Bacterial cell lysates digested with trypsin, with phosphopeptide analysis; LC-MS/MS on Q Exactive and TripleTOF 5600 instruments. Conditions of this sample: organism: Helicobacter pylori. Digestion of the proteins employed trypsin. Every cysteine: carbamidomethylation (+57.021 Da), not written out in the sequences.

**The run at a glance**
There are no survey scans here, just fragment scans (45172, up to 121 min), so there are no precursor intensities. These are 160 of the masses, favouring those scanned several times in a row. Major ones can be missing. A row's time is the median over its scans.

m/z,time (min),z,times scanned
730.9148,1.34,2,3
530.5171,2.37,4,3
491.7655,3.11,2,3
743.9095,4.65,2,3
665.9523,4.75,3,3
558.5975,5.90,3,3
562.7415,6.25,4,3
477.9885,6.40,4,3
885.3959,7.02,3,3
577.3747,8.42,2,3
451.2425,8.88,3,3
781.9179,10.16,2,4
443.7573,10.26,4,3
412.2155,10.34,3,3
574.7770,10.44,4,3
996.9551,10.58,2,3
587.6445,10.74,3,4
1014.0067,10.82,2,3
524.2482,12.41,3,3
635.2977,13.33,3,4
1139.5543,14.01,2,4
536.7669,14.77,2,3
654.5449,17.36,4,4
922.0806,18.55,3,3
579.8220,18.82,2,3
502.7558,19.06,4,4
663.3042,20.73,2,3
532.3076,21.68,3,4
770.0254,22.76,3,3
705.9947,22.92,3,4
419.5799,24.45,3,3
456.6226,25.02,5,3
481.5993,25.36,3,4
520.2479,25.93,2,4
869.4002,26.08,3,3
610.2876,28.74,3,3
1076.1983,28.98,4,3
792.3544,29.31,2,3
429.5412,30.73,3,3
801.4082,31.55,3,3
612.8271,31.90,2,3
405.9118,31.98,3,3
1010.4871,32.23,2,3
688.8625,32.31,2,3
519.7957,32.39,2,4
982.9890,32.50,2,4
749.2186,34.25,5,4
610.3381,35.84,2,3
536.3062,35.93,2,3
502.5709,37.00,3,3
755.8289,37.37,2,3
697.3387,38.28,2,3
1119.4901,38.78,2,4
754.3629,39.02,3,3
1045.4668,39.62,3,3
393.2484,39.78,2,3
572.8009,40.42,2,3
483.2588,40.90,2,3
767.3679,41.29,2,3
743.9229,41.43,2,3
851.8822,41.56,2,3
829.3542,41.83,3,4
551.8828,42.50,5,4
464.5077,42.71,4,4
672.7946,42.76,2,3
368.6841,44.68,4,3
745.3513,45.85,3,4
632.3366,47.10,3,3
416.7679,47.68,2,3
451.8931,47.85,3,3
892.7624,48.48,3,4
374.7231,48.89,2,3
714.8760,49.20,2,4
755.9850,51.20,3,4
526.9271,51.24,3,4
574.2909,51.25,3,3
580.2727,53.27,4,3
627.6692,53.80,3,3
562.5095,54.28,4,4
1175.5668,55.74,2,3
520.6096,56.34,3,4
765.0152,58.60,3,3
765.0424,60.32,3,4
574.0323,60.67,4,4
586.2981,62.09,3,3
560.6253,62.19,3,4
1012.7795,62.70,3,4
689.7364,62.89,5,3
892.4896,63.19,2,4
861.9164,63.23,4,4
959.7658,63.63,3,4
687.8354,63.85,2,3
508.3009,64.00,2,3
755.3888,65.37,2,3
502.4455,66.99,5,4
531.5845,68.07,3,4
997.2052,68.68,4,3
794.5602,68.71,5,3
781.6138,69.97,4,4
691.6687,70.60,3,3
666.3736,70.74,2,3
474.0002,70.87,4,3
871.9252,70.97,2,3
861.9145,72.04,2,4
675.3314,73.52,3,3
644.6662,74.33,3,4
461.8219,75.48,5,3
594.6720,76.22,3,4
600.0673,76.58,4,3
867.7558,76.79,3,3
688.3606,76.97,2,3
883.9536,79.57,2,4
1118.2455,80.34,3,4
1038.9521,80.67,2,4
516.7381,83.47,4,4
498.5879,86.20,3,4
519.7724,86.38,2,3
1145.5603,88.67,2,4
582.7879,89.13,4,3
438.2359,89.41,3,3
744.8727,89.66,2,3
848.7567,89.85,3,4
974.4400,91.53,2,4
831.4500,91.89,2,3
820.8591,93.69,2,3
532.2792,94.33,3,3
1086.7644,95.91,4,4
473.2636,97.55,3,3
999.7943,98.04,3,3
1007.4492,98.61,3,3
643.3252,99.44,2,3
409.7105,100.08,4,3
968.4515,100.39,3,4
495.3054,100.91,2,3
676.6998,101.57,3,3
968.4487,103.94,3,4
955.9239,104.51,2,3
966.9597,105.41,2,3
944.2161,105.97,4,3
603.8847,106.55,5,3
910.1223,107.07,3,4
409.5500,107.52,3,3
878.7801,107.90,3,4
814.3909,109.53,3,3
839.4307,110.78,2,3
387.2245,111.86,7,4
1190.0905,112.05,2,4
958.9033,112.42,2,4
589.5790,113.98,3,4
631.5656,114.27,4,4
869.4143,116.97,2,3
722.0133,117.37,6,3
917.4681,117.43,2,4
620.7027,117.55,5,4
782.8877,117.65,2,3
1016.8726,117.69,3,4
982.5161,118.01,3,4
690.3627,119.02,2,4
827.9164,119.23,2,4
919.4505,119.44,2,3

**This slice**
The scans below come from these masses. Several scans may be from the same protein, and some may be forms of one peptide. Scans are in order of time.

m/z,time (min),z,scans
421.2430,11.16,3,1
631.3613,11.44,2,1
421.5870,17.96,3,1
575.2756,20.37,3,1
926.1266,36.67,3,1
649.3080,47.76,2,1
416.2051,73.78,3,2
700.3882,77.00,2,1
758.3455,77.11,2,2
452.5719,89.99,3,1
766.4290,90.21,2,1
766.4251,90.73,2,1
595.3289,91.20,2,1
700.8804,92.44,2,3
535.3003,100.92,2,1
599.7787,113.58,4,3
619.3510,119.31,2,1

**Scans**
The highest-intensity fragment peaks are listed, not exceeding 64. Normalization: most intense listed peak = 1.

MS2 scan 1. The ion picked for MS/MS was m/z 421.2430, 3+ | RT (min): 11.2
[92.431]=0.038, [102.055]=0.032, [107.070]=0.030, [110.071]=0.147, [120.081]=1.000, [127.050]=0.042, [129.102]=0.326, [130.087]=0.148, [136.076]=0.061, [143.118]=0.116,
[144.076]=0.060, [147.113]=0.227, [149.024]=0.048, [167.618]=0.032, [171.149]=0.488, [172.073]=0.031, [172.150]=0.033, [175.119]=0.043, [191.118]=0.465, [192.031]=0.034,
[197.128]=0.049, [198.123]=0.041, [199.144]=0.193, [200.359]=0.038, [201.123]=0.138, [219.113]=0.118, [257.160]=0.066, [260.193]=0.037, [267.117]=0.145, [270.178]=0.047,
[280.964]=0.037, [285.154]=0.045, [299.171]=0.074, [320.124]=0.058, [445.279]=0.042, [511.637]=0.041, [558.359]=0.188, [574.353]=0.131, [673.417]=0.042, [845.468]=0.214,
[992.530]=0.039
Best hit: VVAFGDVGELKK
Probability: 0.99
From: ABC transporter ATP-binding protein (AM496_04170, A0ABD4B5N0)
Peaks accounted for: 147.113 = y1+, 574.353 = y5+, 673.417 = y6+, 845.468 = y8+, 992.530 = y9+, 199.144 = b2+, 270.178 = b3+, 129.102 = y1-H2O+, 130.087 = y1-NH3+, 171.149 = a2+, 191.118 = AF-CO internal, 219.113 = AF internal, 320.124 = FGD internal, 102.055 = imm(E), 120.081 = imm(F)

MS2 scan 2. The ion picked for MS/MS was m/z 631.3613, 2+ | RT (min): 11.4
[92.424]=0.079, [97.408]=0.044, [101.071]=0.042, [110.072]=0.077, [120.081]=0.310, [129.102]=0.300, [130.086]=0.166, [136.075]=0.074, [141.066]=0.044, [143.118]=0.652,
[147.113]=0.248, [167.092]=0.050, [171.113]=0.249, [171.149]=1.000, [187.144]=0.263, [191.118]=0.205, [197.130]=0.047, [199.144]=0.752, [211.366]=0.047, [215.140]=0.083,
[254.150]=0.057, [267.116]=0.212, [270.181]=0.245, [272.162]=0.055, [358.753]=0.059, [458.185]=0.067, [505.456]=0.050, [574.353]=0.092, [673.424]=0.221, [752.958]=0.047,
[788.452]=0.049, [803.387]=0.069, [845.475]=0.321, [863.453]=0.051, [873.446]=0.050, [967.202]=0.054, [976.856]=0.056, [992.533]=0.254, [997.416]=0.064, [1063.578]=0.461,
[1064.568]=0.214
Same neutral mass as scan 1, in a different charge state and at about the same time. Shared peaks include scan 1's b2+, b3+, y1+, y5+, y6+, y8+ and y9+.
Best hit: VVAFGDVGELKK
Probability: 0.99
From: ABC transporter ATP-binding protein (AM496_04170, A0ABD4B5N0)
Peaks accounted for: 147.113 = y1+, 574.353 = y5+, 673.424 = y6+, 788.452 = y7+, 845.475 = y8+, 992.533 = y9+, 1063.578 = y10+, 199.144 = b2+, 270.181 = b3+, 129.102 = y1-H2O+, 130.086 = y1-NH3+, 171.149 = a2+, 143.118 = VA-CO internal, 171.113 = VA internal, 120.081 = imm(F)

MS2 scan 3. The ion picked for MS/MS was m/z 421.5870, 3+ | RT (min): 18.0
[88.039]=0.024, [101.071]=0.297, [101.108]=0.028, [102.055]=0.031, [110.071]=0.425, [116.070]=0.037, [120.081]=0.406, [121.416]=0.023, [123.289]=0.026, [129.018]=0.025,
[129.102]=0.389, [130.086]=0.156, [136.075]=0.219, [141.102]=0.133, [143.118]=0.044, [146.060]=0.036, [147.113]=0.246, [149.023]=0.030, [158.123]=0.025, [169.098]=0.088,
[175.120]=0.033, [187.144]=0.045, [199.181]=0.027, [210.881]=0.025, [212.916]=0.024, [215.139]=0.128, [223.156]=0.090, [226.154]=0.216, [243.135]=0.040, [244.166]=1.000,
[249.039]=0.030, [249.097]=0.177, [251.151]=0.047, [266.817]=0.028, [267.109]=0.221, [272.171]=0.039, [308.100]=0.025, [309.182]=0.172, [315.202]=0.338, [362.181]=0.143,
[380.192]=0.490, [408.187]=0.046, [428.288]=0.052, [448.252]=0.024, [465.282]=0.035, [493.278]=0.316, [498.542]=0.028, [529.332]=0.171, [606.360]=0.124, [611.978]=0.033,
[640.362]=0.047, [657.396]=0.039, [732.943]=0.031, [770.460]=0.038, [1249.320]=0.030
Best hit: IEHLLQTLAPK
Probability: 0.99
From: Restriction endonuclease subunit S (EGW01_05415, A0A3N5CJ91)
Peaks accounted for: 147.113 = y1+, 244.166 = y2+, 315.202 = y3+, 428.288 = y4+, 529.332 = y5+, 657.396 = y6+, 243.135 = b2+, 380.192 = b3+, 493.278 = b4+, 606.360 = b5+, 129.102 = y1-H2O+, 130.086 = y1-NH3+, 226.154 = y2-H2O+, 640.362 = y6-NH3+, 362.181 = b3-H2O+, 215.139 = a2+, 465.282 = a4+, 141.102 = AP-CO internal, 169.098 = AP internal, 223.156 = HL-CO internal, 249.097 = EH-H2O internal, 251.151 = HL internal, 267.109 = EH internal, 101.071 = imm(Q), 101.108 = imm(K), 102.055 = imm(E), 110.071 = imm(H)

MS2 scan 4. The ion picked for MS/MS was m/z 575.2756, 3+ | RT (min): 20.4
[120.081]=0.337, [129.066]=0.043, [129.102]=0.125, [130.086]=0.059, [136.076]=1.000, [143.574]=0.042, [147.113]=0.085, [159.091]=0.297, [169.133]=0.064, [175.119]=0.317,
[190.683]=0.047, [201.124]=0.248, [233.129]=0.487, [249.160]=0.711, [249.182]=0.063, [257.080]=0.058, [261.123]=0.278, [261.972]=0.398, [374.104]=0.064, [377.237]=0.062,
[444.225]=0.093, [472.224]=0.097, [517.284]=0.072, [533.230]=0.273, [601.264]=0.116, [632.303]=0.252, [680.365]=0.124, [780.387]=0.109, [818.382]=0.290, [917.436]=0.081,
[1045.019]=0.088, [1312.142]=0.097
Best hit: not identified

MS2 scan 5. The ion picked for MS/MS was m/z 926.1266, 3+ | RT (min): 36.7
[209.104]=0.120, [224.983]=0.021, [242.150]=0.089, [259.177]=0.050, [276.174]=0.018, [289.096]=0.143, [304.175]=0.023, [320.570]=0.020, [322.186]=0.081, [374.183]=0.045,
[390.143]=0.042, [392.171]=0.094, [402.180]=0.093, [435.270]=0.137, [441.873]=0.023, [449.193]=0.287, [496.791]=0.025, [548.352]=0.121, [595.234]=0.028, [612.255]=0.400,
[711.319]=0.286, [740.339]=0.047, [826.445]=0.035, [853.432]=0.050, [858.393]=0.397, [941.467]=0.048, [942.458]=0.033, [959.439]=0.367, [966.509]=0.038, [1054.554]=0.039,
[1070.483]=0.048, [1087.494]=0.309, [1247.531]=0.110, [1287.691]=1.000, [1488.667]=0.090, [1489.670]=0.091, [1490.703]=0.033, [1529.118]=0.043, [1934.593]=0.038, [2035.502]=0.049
Best hit: no confident match

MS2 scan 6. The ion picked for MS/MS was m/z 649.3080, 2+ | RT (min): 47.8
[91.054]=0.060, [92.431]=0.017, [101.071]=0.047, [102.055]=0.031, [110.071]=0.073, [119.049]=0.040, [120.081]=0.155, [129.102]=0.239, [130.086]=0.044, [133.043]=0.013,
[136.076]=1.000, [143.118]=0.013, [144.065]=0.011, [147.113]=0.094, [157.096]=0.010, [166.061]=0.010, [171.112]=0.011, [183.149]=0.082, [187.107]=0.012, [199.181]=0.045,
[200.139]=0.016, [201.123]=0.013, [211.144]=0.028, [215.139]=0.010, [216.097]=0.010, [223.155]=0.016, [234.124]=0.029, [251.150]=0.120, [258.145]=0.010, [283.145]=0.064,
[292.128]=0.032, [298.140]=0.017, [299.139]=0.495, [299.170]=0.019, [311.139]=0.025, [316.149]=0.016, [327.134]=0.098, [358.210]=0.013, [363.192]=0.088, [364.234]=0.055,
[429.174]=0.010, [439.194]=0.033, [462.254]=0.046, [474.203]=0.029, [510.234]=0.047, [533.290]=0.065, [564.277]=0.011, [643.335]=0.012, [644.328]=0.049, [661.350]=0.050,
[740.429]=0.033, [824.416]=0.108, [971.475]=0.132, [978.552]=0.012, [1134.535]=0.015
Best hit: YYFYQAVSEK
Probability: 0.99
From: General glycosylation pathway protein (C2842_00840, A0A0L0PLP4)
Peaks accounted for: 147.113 = y1+, 363.192 = y3+, 462.254 = y4+, 533.290 = y5+, 661.350 = y6+, 824.416 = y7+, 971.475 = y8+, 1134.535 = y9+, 327.134 = b2+, 474.203 = b3+, 129.102 = y1-H2O+, 130.086 = y1-NH3+, 258.145 = y2-H2O+, 643.335 = y6-H2O+, 644.328 = y6-NH3+, 299.139 = a2+, 143.118 = AV-CO internal, 171.112 = AV internal, 187.107 = VS internal, 283.145 = YF-CO internal, 292.128 = YQ internal, 298.140 = VSE-H2O internal, 299.170 = QAV internal, 311.139 = YF internal, 316.149 = VSE internal, 439.194 = FYQ internal, 510.234 = FYQA internal, 101.071 = imm(Q), 102.055 = imm(E), 120.081 = imm(F), 136.076 = imm(Y)

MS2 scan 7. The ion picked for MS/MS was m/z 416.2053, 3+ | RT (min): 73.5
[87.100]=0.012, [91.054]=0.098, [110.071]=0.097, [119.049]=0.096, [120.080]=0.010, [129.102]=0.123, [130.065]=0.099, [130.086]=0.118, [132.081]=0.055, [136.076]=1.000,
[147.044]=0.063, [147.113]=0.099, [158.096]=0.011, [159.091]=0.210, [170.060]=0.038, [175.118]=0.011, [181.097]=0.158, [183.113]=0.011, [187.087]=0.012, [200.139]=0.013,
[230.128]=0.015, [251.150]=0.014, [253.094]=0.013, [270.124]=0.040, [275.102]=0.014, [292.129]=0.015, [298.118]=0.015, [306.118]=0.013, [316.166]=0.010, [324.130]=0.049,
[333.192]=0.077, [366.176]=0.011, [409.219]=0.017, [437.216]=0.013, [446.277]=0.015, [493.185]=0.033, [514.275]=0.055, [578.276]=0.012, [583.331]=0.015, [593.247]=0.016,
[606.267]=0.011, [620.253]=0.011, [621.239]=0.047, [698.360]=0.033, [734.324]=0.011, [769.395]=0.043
Best hit: YQWADHLWK
Probability: 0.99
From: Ribonucleoside-diphosphate reductase subunit beta (nrdB, P55983)
Peaks accounted for: 147.113 = y1+, 333.192 = y2+, 446.277 = y3+, 583.331 = y4+, 698.360 = y5+, 769.395 = y6+, 292.129 = b2+, 129.102 = y1-H2O+, 130.086 = y1-NH3+, 316.166 = y2-NH3+, 275.102 = b2-NH3+, 251.150 = HL internal, 253.094 = DH internal, 324.130 = ADH internal, 366.176 = DHL internal, 437.216 = ADHL internal, 110.071 = imm(H), 136.076 = imm(Y), 159.091 = imm(W)

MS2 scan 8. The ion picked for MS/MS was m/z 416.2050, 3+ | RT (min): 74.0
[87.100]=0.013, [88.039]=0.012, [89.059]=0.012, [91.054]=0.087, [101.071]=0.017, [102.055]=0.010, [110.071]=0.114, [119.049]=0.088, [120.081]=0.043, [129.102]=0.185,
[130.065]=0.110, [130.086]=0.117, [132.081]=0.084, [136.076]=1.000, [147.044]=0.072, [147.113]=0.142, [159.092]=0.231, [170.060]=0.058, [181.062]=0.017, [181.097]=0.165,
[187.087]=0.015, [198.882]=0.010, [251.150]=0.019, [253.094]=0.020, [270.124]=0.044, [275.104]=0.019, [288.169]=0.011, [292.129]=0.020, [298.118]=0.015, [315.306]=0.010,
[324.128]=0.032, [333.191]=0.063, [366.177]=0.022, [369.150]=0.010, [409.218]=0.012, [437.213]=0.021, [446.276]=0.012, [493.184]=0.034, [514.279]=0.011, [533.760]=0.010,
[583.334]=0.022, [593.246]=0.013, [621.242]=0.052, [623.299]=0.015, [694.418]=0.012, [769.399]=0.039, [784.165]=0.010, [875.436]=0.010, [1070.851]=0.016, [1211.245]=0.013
The same precursor as scan 7. Shared peaks include that scan's b2+, y1+, y2+, y3+, y4+ and y6+.
Best hit: YQWADHLWK
Probability: 0.99
From: Ribonucleoside-diphosphate reductase subunit beta (nrdB, P55983)
Peaks accounted for: 147.113 = y1+, 333.191 = y2+, 446.276 = y3+, 583.334 = y4+, 769.399 = y6+, 292.129 = b2+, 129.102 = y1-H2O+, 130.086 = y1-NH3+, 533.760 = y8-NH3++, 275.104 = b2-NH3+, 251.150 = HL internal, 253.094 = DH internal, 324.128 = ADH internal, 366.177 = DHL internal, 437.213 = ADHL internal, 88.039 = imm(D), 101.071 = imm(Q), 110.071 = imm(H), 136.076 = imm(Y), 159.092 = imm(W)

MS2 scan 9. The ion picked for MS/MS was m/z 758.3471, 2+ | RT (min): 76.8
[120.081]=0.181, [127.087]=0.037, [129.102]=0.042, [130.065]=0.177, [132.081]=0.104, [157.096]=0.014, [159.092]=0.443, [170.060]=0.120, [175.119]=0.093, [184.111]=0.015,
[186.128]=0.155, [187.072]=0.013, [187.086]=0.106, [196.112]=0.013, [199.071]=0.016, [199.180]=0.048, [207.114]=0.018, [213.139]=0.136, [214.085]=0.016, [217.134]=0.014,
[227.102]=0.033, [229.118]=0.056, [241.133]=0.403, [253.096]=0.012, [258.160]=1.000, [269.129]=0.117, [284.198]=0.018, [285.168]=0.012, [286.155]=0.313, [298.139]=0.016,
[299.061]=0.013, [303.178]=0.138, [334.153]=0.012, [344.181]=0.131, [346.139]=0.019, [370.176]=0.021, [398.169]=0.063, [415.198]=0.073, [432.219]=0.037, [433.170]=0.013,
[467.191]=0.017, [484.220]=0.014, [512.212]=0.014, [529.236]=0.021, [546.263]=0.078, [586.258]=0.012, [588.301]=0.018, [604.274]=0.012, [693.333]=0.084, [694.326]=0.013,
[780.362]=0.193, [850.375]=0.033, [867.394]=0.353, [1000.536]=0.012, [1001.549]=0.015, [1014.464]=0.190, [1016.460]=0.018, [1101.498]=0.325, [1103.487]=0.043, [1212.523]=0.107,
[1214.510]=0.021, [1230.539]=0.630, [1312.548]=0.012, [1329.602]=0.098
Best hit: WVESFSSFNEQR
Probability: 0.99
From: Ribonucleoside-diphosphate reductase subunit beta (nrdB, P55983)
Peaks accounted for: 175.119 = y1+, 303.178 = y2+, 432.219 = y3+, 546.263 = y4+, 693.333 = y5+, 780.362 = y6+, 867.394 = y7+, 1014.464 = y8+, 1101.498 = y9+, 1230.539 = y10+, 1329.602 = y11+, 286.155 = b2+, 415.198 = b3+, 285.168 = y2-H2O+, 529.236 = y4-NH3+, 850.375 = y7-NH3+, 1212.523 = y10-H2O+, 484.220 = b4-H2O+, 258.160 = a2+, 229.118 = VE internal, 120.081 = imm(F), 159.092 = imm(W)

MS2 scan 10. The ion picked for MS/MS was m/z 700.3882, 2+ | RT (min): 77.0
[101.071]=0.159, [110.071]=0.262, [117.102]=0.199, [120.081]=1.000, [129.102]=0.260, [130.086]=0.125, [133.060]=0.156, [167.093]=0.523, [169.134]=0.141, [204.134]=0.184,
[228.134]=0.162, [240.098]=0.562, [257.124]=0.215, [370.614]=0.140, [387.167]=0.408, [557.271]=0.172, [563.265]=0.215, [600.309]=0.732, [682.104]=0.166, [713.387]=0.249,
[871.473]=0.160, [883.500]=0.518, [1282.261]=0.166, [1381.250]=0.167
Best hit: QQFIGLLGPNGAGK
Probability: 0.90
From: ABC transporter ATP-binding protein (AM496_04170, A0ABD4B5N0)
Peaks accounted for: 204.134 = y2+, 600.309 = y7+, 713.387 = y8+, 883.500 = y10+, 257.124 = b2+, 129.102 = y1-H2O+, 130.086 = y1-NH3+, 240.098 = b2-NH3+, 387.167 = b3-NH3+, 557.271 = b5-NH3+, 101.071 = a1+, 120.081 = imm(F)

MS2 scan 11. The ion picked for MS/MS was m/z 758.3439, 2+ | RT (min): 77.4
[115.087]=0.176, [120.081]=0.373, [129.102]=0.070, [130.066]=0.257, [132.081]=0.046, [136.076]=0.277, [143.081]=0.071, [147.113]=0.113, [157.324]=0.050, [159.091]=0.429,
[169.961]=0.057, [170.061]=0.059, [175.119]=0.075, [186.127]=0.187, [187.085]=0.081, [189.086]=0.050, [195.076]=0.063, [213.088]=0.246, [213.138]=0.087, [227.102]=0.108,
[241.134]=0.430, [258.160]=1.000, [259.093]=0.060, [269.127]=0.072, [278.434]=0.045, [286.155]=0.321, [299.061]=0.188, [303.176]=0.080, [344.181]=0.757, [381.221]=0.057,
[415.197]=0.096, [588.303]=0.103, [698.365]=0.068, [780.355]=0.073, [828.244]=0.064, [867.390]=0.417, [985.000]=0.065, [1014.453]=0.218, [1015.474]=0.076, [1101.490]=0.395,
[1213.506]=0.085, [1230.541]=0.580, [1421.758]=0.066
The same precursor as scan 9. Shared peaks include scan 9's b3+, y1+, y2+, y6+, y7+, y8+, y9+ and y10+.
Best hit: WVESFSSFNEQR
Probability: 0.99
From: Ribonucleoside-diphosphate reductase subunit beta (nrdB, P55983)
Peaks accounted for: 175.119 = y1+, 303.176 = y2+, 780.355 = y6+, 867.390 = y7+, 1014.453 = y8+, 1101.490 = y9+, 1230.541 = y10+, 286.155 = b2+, 415.197 = b3+, 1213.506 = b10+, 258.160 = a2+, 120.081 = imm(F), 159.091 = imm(W)

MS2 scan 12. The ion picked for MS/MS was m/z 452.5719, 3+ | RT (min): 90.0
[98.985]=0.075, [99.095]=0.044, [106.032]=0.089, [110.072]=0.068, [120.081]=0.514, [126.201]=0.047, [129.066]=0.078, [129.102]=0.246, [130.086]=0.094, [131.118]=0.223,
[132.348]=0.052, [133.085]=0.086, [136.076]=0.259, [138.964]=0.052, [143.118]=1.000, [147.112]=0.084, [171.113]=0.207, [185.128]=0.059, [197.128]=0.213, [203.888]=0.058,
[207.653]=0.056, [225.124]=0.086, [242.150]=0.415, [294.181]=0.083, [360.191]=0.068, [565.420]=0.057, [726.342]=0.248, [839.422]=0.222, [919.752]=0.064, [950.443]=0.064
Best hit: unknown

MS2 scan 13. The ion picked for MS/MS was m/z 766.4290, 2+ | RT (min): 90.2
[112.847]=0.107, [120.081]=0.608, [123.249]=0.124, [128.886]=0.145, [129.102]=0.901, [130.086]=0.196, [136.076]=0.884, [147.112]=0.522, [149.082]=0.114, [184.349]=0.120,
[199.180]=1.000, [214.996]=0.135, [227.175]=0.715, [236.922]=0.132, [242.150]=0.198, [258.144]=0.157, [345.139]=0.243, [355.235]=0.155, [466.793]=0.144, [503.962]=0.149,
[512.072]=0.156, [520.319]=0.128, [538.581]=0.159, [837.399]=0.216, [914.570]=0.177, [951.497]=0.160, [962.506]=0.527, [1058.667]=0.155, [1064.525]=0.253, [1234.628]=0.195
Best hit: ILAGLNLNYQGEVK
Probability: 0.90
From: ABC transporter ATP-binding protein (AM496_04170, A0ABD4B5N0)
Peaks accounted for: 147.112 = y1+, 837.399 = y7+, 1064.525 = y9+, 1234.628 = y11+, 227.175 = b2+, 355.235 = b4+, 129.102 = y1-H2O+, 130.086 = y1-NH3+, 199.180 = a2+, 242.150 = LAG internal, 136.076 = imm(Y)

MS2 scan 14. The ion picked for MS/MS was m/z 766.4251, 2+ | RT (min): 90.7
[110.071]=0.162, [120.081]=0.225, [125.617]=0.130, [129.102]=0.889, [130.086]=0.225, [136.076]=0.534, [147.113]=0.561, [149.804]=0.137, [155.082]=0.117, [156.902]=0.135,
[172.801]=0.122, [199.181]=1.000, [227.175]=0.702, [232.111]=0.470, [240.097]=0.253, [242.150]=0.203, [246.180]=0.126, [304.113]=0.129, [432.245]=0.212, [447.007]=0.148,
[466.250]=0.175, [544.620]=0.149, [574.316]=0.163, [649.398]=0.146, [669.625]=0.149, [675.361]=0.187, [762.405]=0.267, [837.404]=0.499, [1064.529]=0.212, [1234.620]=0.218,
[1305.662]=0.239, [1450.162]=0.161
Same precursor as scan 13. Recurring here: that scan's b2+, y1+, y7+, y9+ and y11+.
Best hit: ILAGLNLNYQGEVK
Probability: 0.99
From: ABC transporter ATP-binding protein (AM496_04170, A0ABD4B5N0)
Peaks accounted for: 147.113 = y1+, 246.180 = y2+, 432.245 = y4+, 837.404 = y7+, 1064.529 = y9+, 1234.620 = y11+, 1305.662 = y12+, 227.175 = b2+, 129.102 = y1-H2O+, 130.086 = y1-NH3+, 199.181 = a2+, 242.150 = LAG internal, 136.076 = imm(Y)

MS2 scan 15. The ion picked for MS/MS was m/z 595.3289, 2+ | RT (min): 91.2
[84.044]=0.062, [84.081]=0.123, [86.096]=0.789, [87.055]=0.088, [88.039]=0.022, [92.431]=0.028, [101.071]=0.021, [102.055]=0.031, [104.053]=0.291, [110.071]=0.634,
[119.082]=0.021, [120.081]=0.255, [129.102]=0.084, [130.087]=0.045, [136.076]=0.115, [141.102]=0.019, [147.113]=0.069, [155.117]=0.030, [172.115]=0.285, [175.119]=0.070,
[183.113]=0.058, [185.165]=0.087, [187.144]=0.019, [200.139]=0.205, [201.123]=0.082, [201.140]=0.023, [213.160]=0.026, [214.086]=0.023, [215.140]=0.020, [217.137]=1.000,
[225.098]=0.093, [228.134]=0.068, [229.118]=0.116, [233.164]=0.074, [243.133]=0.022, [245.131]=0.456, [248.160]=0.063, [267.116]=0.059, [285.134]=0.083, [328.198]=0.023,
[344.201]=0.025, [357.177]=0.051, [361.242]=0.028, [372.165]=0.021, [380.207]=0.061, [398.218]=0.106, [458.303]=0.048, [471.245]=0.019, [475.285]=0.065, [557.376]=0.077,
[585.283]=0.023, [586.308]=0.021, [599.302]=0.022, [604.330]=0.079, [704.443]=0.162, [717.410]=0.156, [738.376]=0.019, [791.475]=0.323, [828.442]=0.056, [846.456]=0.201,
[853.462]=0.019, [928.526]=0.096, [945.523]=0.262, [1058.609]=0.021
Best hit: MLVEIENLTK
Probability: 0.65
Alternative assignments: MIVEIENLTK (0.35)
The sequence fits with Ile and with Leu.
From: ABC transporter ATP-binding protein (AM496_04170, A0ABD4B5N0)
Peaks accounted for (top candidate): 147.113 = y1+, 248.160 = y2+, 361.242 = y3+, 475.285 = y4+, 604.330 = y5+, 717.410 = y6+, 846.456 = y7+, 945.523 = y8+, 1058.609 = y9+, 245.131 = b2+, 344.201 = b3+, 129.102 = y1-H2O+, 130.087 = y1-NH3+, 828.442 = y7-H2O+, 217.137 = a2+, 185.165 = LV-CO internal, 187.144 = LT-CO internal, 200.139 = NL-CO internal, 201.123 = VE-CO internal, 213.160 = LV internal, 215.140 = LT internal, 228.134 = NL internal, 229.118 = VE internal, 243.133 = EI internal, 357.177 = IEN internal, 471.245 = VEIE internal, 84.044 = imm(E-H2O), 84.081 = imm(K-NH3), 86.096 = imm(L/I), 87.055 = imm(N), 102.055 = imm(E), 104.053 = imm(M), 201.140 = NL-CO internal isotope
Probable second peptide in the scan: LFHSFVILGR, charge 2, m/z 594.85; its peaks: 175.119 = y1+, 398.218 = b3+, 557.376 = y5+, 704.443 = y6+, 791.475 = y7+

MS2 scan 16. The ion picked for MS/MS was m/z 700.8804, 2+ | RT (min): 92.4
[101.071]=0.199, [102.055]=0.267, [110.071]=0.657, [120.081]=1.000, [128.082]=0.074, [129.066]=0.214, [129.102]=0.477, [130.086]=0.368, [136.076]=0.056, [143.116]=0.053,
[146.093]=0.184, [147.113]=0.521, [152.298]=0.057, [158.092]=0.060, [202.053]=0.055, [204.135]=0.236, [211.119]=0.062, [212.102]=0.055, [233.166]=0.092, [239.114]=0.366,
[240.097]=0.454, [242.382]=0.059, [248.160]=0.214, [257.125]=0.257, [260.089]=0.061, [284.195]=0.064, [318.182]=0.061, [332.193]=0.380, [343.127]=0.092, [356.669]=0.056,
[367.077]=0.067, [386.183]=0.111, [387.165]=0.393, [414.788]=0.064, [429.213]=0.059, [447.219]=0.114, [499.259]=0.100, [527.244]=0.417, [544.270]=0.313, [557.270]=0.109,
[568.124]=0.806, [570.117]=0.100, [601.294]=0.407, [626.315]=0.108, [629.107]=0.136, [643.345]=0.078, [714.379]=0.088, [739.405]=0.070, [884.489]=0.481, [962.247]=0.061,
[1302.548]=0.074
Compared with scan 10, this peptide measures about 0.98 Da heavier. Recurring here: that scan's b2+ and y2+. Shifted by that mass: scan 10's y7+ to 601.294, y8+ to 714.379, y10+ to 884.489.
Best hit: QQFIGLLGPN[Deamidated]GAGK
Probability: 0.98
From: ABC transporter ATP-binding protein (AM496_04170, A0ABD4B5N0)
Peaks accounted for: 147.113 = y1+, 204.135 = y2+, 332.193 = y4+, 447.219 = y5+, 544.270 = y6+, 601.294 = y7+, 714.379 = y8+, 884.489 = y10+, 257.125 = b2+, 129.102 = y1-H2O+, 130.086 = y1-NH3+, 527.244 = y6-NH3+, 239.114 = b2-H2O+, 240.097 = b2-NH3+, 386.183 = b3-H2O+, 387.165 = b3-NH3+, 499.259 = b4-H2O+, 557.270 = b5-NH3+, 101.071 = a1+, 129.066 = GA internal, 284.195 = IGL internal, 318.182 = FIG internal, 120.081 = imm(F)

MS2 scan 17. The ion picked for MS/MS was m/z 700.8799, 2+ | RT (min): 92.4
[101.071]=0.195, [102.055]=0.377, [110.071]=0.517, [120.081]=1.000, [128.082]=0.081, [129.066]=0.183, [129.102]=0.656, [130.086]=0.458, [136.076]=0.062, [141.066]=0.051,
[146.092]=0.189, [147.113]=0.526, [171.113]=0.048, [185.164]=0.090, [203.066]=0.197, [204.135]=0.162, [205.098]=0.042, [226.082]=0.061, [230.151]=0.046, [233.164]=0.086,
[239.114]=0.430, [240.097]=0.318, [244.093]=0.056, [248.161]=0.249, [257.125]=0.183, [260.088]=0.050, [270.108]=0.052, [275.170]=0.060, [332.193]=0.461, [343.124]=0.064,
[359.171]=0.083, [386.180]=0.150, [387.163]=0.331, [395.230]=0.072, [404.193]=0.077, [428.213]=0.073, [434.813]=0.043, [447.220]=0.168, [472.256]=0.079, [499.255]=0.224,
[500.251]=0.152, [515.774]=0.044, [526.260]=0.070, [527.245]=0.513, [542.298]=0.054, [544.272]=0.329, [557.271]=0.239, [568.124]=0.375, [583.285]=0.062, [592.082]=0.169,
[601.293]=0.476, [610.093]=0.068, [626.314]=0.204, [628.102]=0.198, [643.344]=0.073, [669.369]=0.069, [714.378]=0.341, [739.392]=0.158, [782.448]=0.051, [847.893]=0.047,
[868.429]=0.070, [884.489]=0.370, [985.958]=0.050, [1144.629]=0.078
The same precursor as scan 16 and at about the same time. The peaks in common include scan 16's y1+, y2+, y4+, y5+, y6+, y7+, y8+ and y10+.
Best hit: QQFIGLLGPN[Deamidated]GAGK
Probability: 0.99
From: ABC transporter ATP-binding protein (AM496_04170, A0ABD4B5N0)
Peaks accounted for: 147.113 = y1+, 204.135 = y2+, 275.170 = y3+, 332.193 = y4+, 447.220 = y5+, 544.272 = y6+, 601.293 = y7+, 714.378 = y8+, 884.489 = y10+, 1144.629 = y12+, 257.125 = b2+, 404.193 = b3+, 129.102 = y1-H2O+, 130.086 = y1-NH3+, 527.245 = y6-NH3+, 239.114 = b2-H2O+, 240.097 = b2-NH3+, 386.180 = b3-H2O+, 387.163 = b3-NH3+, 500.251 = b4-NH3+, 557.271 = b5-NH3+, 669.369 = b6-H2O+, 782.448 = b7-H2O+, 101.071 = a1+, 129.066 = GA internal, 171.113 = IG internal, 244.093 = N[Deamidated]GA internal, 270.108 = GPN[Deamidated] internal, 120.081 = imm(F)

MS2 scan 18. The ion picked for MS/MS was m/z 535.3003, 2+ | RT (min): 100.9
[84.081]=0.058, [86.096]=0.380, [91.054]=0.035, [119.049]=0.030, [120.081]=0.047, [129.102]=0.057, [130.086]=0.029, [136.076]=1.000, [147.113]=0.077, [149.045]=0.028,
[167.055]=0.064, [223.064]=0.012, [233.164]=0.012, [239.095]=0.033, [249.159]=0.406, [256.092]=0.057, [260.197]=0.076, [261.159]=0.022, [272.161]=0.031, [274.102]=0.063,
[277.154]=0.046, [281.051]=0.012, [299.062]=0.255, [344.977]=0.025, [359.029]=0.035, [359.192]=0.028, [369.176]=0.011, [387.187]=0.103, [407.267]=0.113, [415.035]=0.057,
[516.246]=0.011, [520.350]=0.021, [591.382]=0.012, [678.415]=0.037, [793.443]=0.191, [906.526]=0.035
Best hit: YLDSAIFLK
Probability: 0.99
From: ABC transporter ATP-binding protein (AM496_04170, A0ABD4B5N0)
Peaks accounted for: 147.113 = y1+, 260.197 = y2+, 407.267 = y3+, 520.350 = y4+, 591.382 = y5+, 678.415 = y6+, 793.443 = y7+, 906.526 = y8+, 277.154 = b2+, 129.102 = y1-H2O+, 130.086 = y1-NH3+, 249.159 = a2+, 233.164 = IF-CO internal, 256.092 = DSA-H2O internal, 261.159 = IF internal, 272.161 = SAI internal, 274.102 = DSA internal, 387.187 = LDSA internal, 84.081 = imm(K-NH3), 86.096 = imm(L/I), 120.081 = imm(F), 136.076 = imm(Y)

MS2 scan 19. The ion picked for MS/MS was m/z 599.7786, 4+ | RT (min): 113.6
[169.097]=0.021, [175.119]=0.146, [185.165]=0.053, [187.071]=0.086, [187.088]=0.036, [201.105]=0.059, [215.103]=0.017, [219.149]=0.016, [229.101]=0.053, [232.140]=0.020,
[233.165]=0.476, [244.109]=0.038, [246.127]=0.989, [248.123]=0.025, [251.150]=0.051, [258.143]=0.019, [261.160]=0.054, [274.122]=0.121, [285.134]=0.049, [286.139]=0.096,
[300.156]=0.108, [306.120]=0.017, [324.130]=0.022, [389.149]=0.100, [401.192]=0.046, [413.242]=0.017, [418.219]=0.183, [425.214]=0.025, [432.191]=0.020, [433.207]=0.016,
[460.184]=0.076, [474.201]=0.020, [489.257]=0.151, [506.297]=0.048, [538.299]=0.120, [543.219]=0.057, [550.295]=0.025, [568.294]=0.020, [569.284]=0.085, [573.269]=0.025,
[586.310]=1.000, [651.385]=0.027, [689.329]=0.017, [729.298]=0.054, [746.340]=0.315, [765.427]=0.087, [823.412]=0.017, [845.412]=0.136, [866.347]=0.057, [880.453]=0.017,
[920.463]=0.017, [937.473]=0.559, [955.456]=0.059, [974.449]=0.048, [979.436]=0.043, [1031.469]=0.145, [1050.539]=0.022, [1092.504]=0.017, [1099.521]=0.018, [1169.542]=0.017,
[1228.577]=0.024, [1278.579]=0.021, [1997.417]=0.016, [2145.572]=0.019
Best hit: unidentified

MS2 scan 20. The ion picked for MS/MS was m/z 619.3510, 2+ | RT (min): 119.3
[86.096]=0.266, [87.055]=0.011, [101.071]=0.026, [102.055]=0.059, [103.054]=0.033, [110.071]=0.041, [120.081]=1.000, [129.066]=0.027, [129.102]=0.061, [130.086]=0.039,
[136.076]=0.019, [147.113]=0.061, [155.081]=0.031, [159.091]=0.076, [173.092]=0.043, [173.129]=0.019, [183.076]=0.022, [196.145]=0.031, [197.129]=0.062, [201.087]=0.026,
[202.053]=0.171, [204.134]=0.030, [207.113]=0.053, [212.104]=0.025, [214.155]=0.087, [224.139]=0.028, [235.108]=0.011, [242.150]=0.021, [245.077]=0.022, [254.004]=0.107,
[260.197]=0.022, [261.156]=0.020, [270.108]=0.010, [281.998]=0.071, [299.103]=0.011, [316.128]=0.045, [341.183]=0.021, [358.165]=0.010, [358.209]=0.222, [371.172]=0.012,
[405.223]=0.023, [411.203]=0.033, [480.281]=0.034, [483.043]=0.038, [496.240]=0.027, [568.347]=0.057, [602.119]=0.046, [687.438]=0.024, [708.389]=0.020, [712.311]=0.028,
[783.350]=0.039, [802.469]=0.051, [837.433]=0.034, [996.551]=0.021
Best hit: QIWEIPIPNK
Probability: 0.99
From: Methyltransferase (BCM300_01574, A0A238GXM0)
Peaks accounted for: 147.113 = y1+, 261.156 = y2+, 358.209 = y3+, 568.347 = y5+, 996.551 = y8+, 242.150 = b2+, 129.102 = y1-H2O+, 130.086 = y1-NH3+, 341.183 = y3-NH3+, 224.139 = b2-H2O+, 411.203 = b3-NH3+, 101.071 = a1+, 214.155 = a2+, 86.096 = imm(L/I), 87.055 = imm(N), 102.055 = imm(E), 159.091 = imm(W)

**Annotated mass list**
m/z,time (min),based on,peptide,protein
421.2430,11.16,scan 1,VVAFGDVGELKK,ABC transporter ATP-binding protein (A0ABD4B5N0)
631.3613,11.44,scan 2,VVAFGDVGELKK,ABC transporter ATP-binding protein (A0ABD4B5N0)
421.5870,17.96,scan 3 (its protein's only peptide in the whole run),IEHLLQTLAPK,Restriction endonuclease subunit S (A0A3N5CJ91) (rests on one peptide)
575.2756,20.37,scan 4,unlabelled,-
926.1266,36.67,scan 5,unlabelled,-
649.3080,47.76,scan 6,YYFYQAVSEK,General glycosylation pathway protein (A0A0L0PLP4)
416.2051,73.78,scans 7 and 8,YQWADHLWK,nrdB
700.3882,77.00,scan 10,QQFIGLLGPNGAGK,ABC transporter ATP-binding protein (A0ABD4B5N0)
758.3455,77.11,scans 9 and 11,WVESFSSFNEQR,nrdB
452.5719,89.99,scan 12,unlabelled,-
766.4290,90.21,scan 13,ILAGLNLNYQGEVK,ABC transporter ATP-binding protein (A0ABD4B5N0)
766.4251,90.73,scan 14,ILAGLNLNYQGEVK,ABC transporter ATP-binding protein (A0ABD4B5N0)
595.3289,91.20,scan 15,MLVEIENLTK (I or L uncertain),ABC transporter ATP-binding protein (A0ABD4B5N0)
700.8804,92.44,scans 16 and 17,QQFIGLLGPN[Deamidated]GAGK,ABC transporter ATP-binding protein (A0ABD4B5N0)
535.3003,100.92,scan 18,YLDSAIFLK,ABC transporter ATP-binding protein (A0ABD4B5N0)
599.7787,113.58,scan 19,unlabelled,-
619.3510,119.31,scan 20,QIWEIPIPNK,Methyltransferase (A0A238GXM0)

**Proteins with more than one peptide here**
- Scans 1, 2, 10, 13, 14, 15, 16, 17 and 18: 5 peptides of ABC transporter ATP-binding protein (AM496_04170, A0ABD4B5N0). These scans cover residues 1-10, 28-41, 47-60, 191-199 and 203-214 of its 228 residues.
- Scans 7, 8, 9 and 11: 2 peptides of Ribonucleoside-diphosphate reductase subunit beta (nrdB, P55983). These scans cover residues 38-46 and 309-320 of its 341 residues.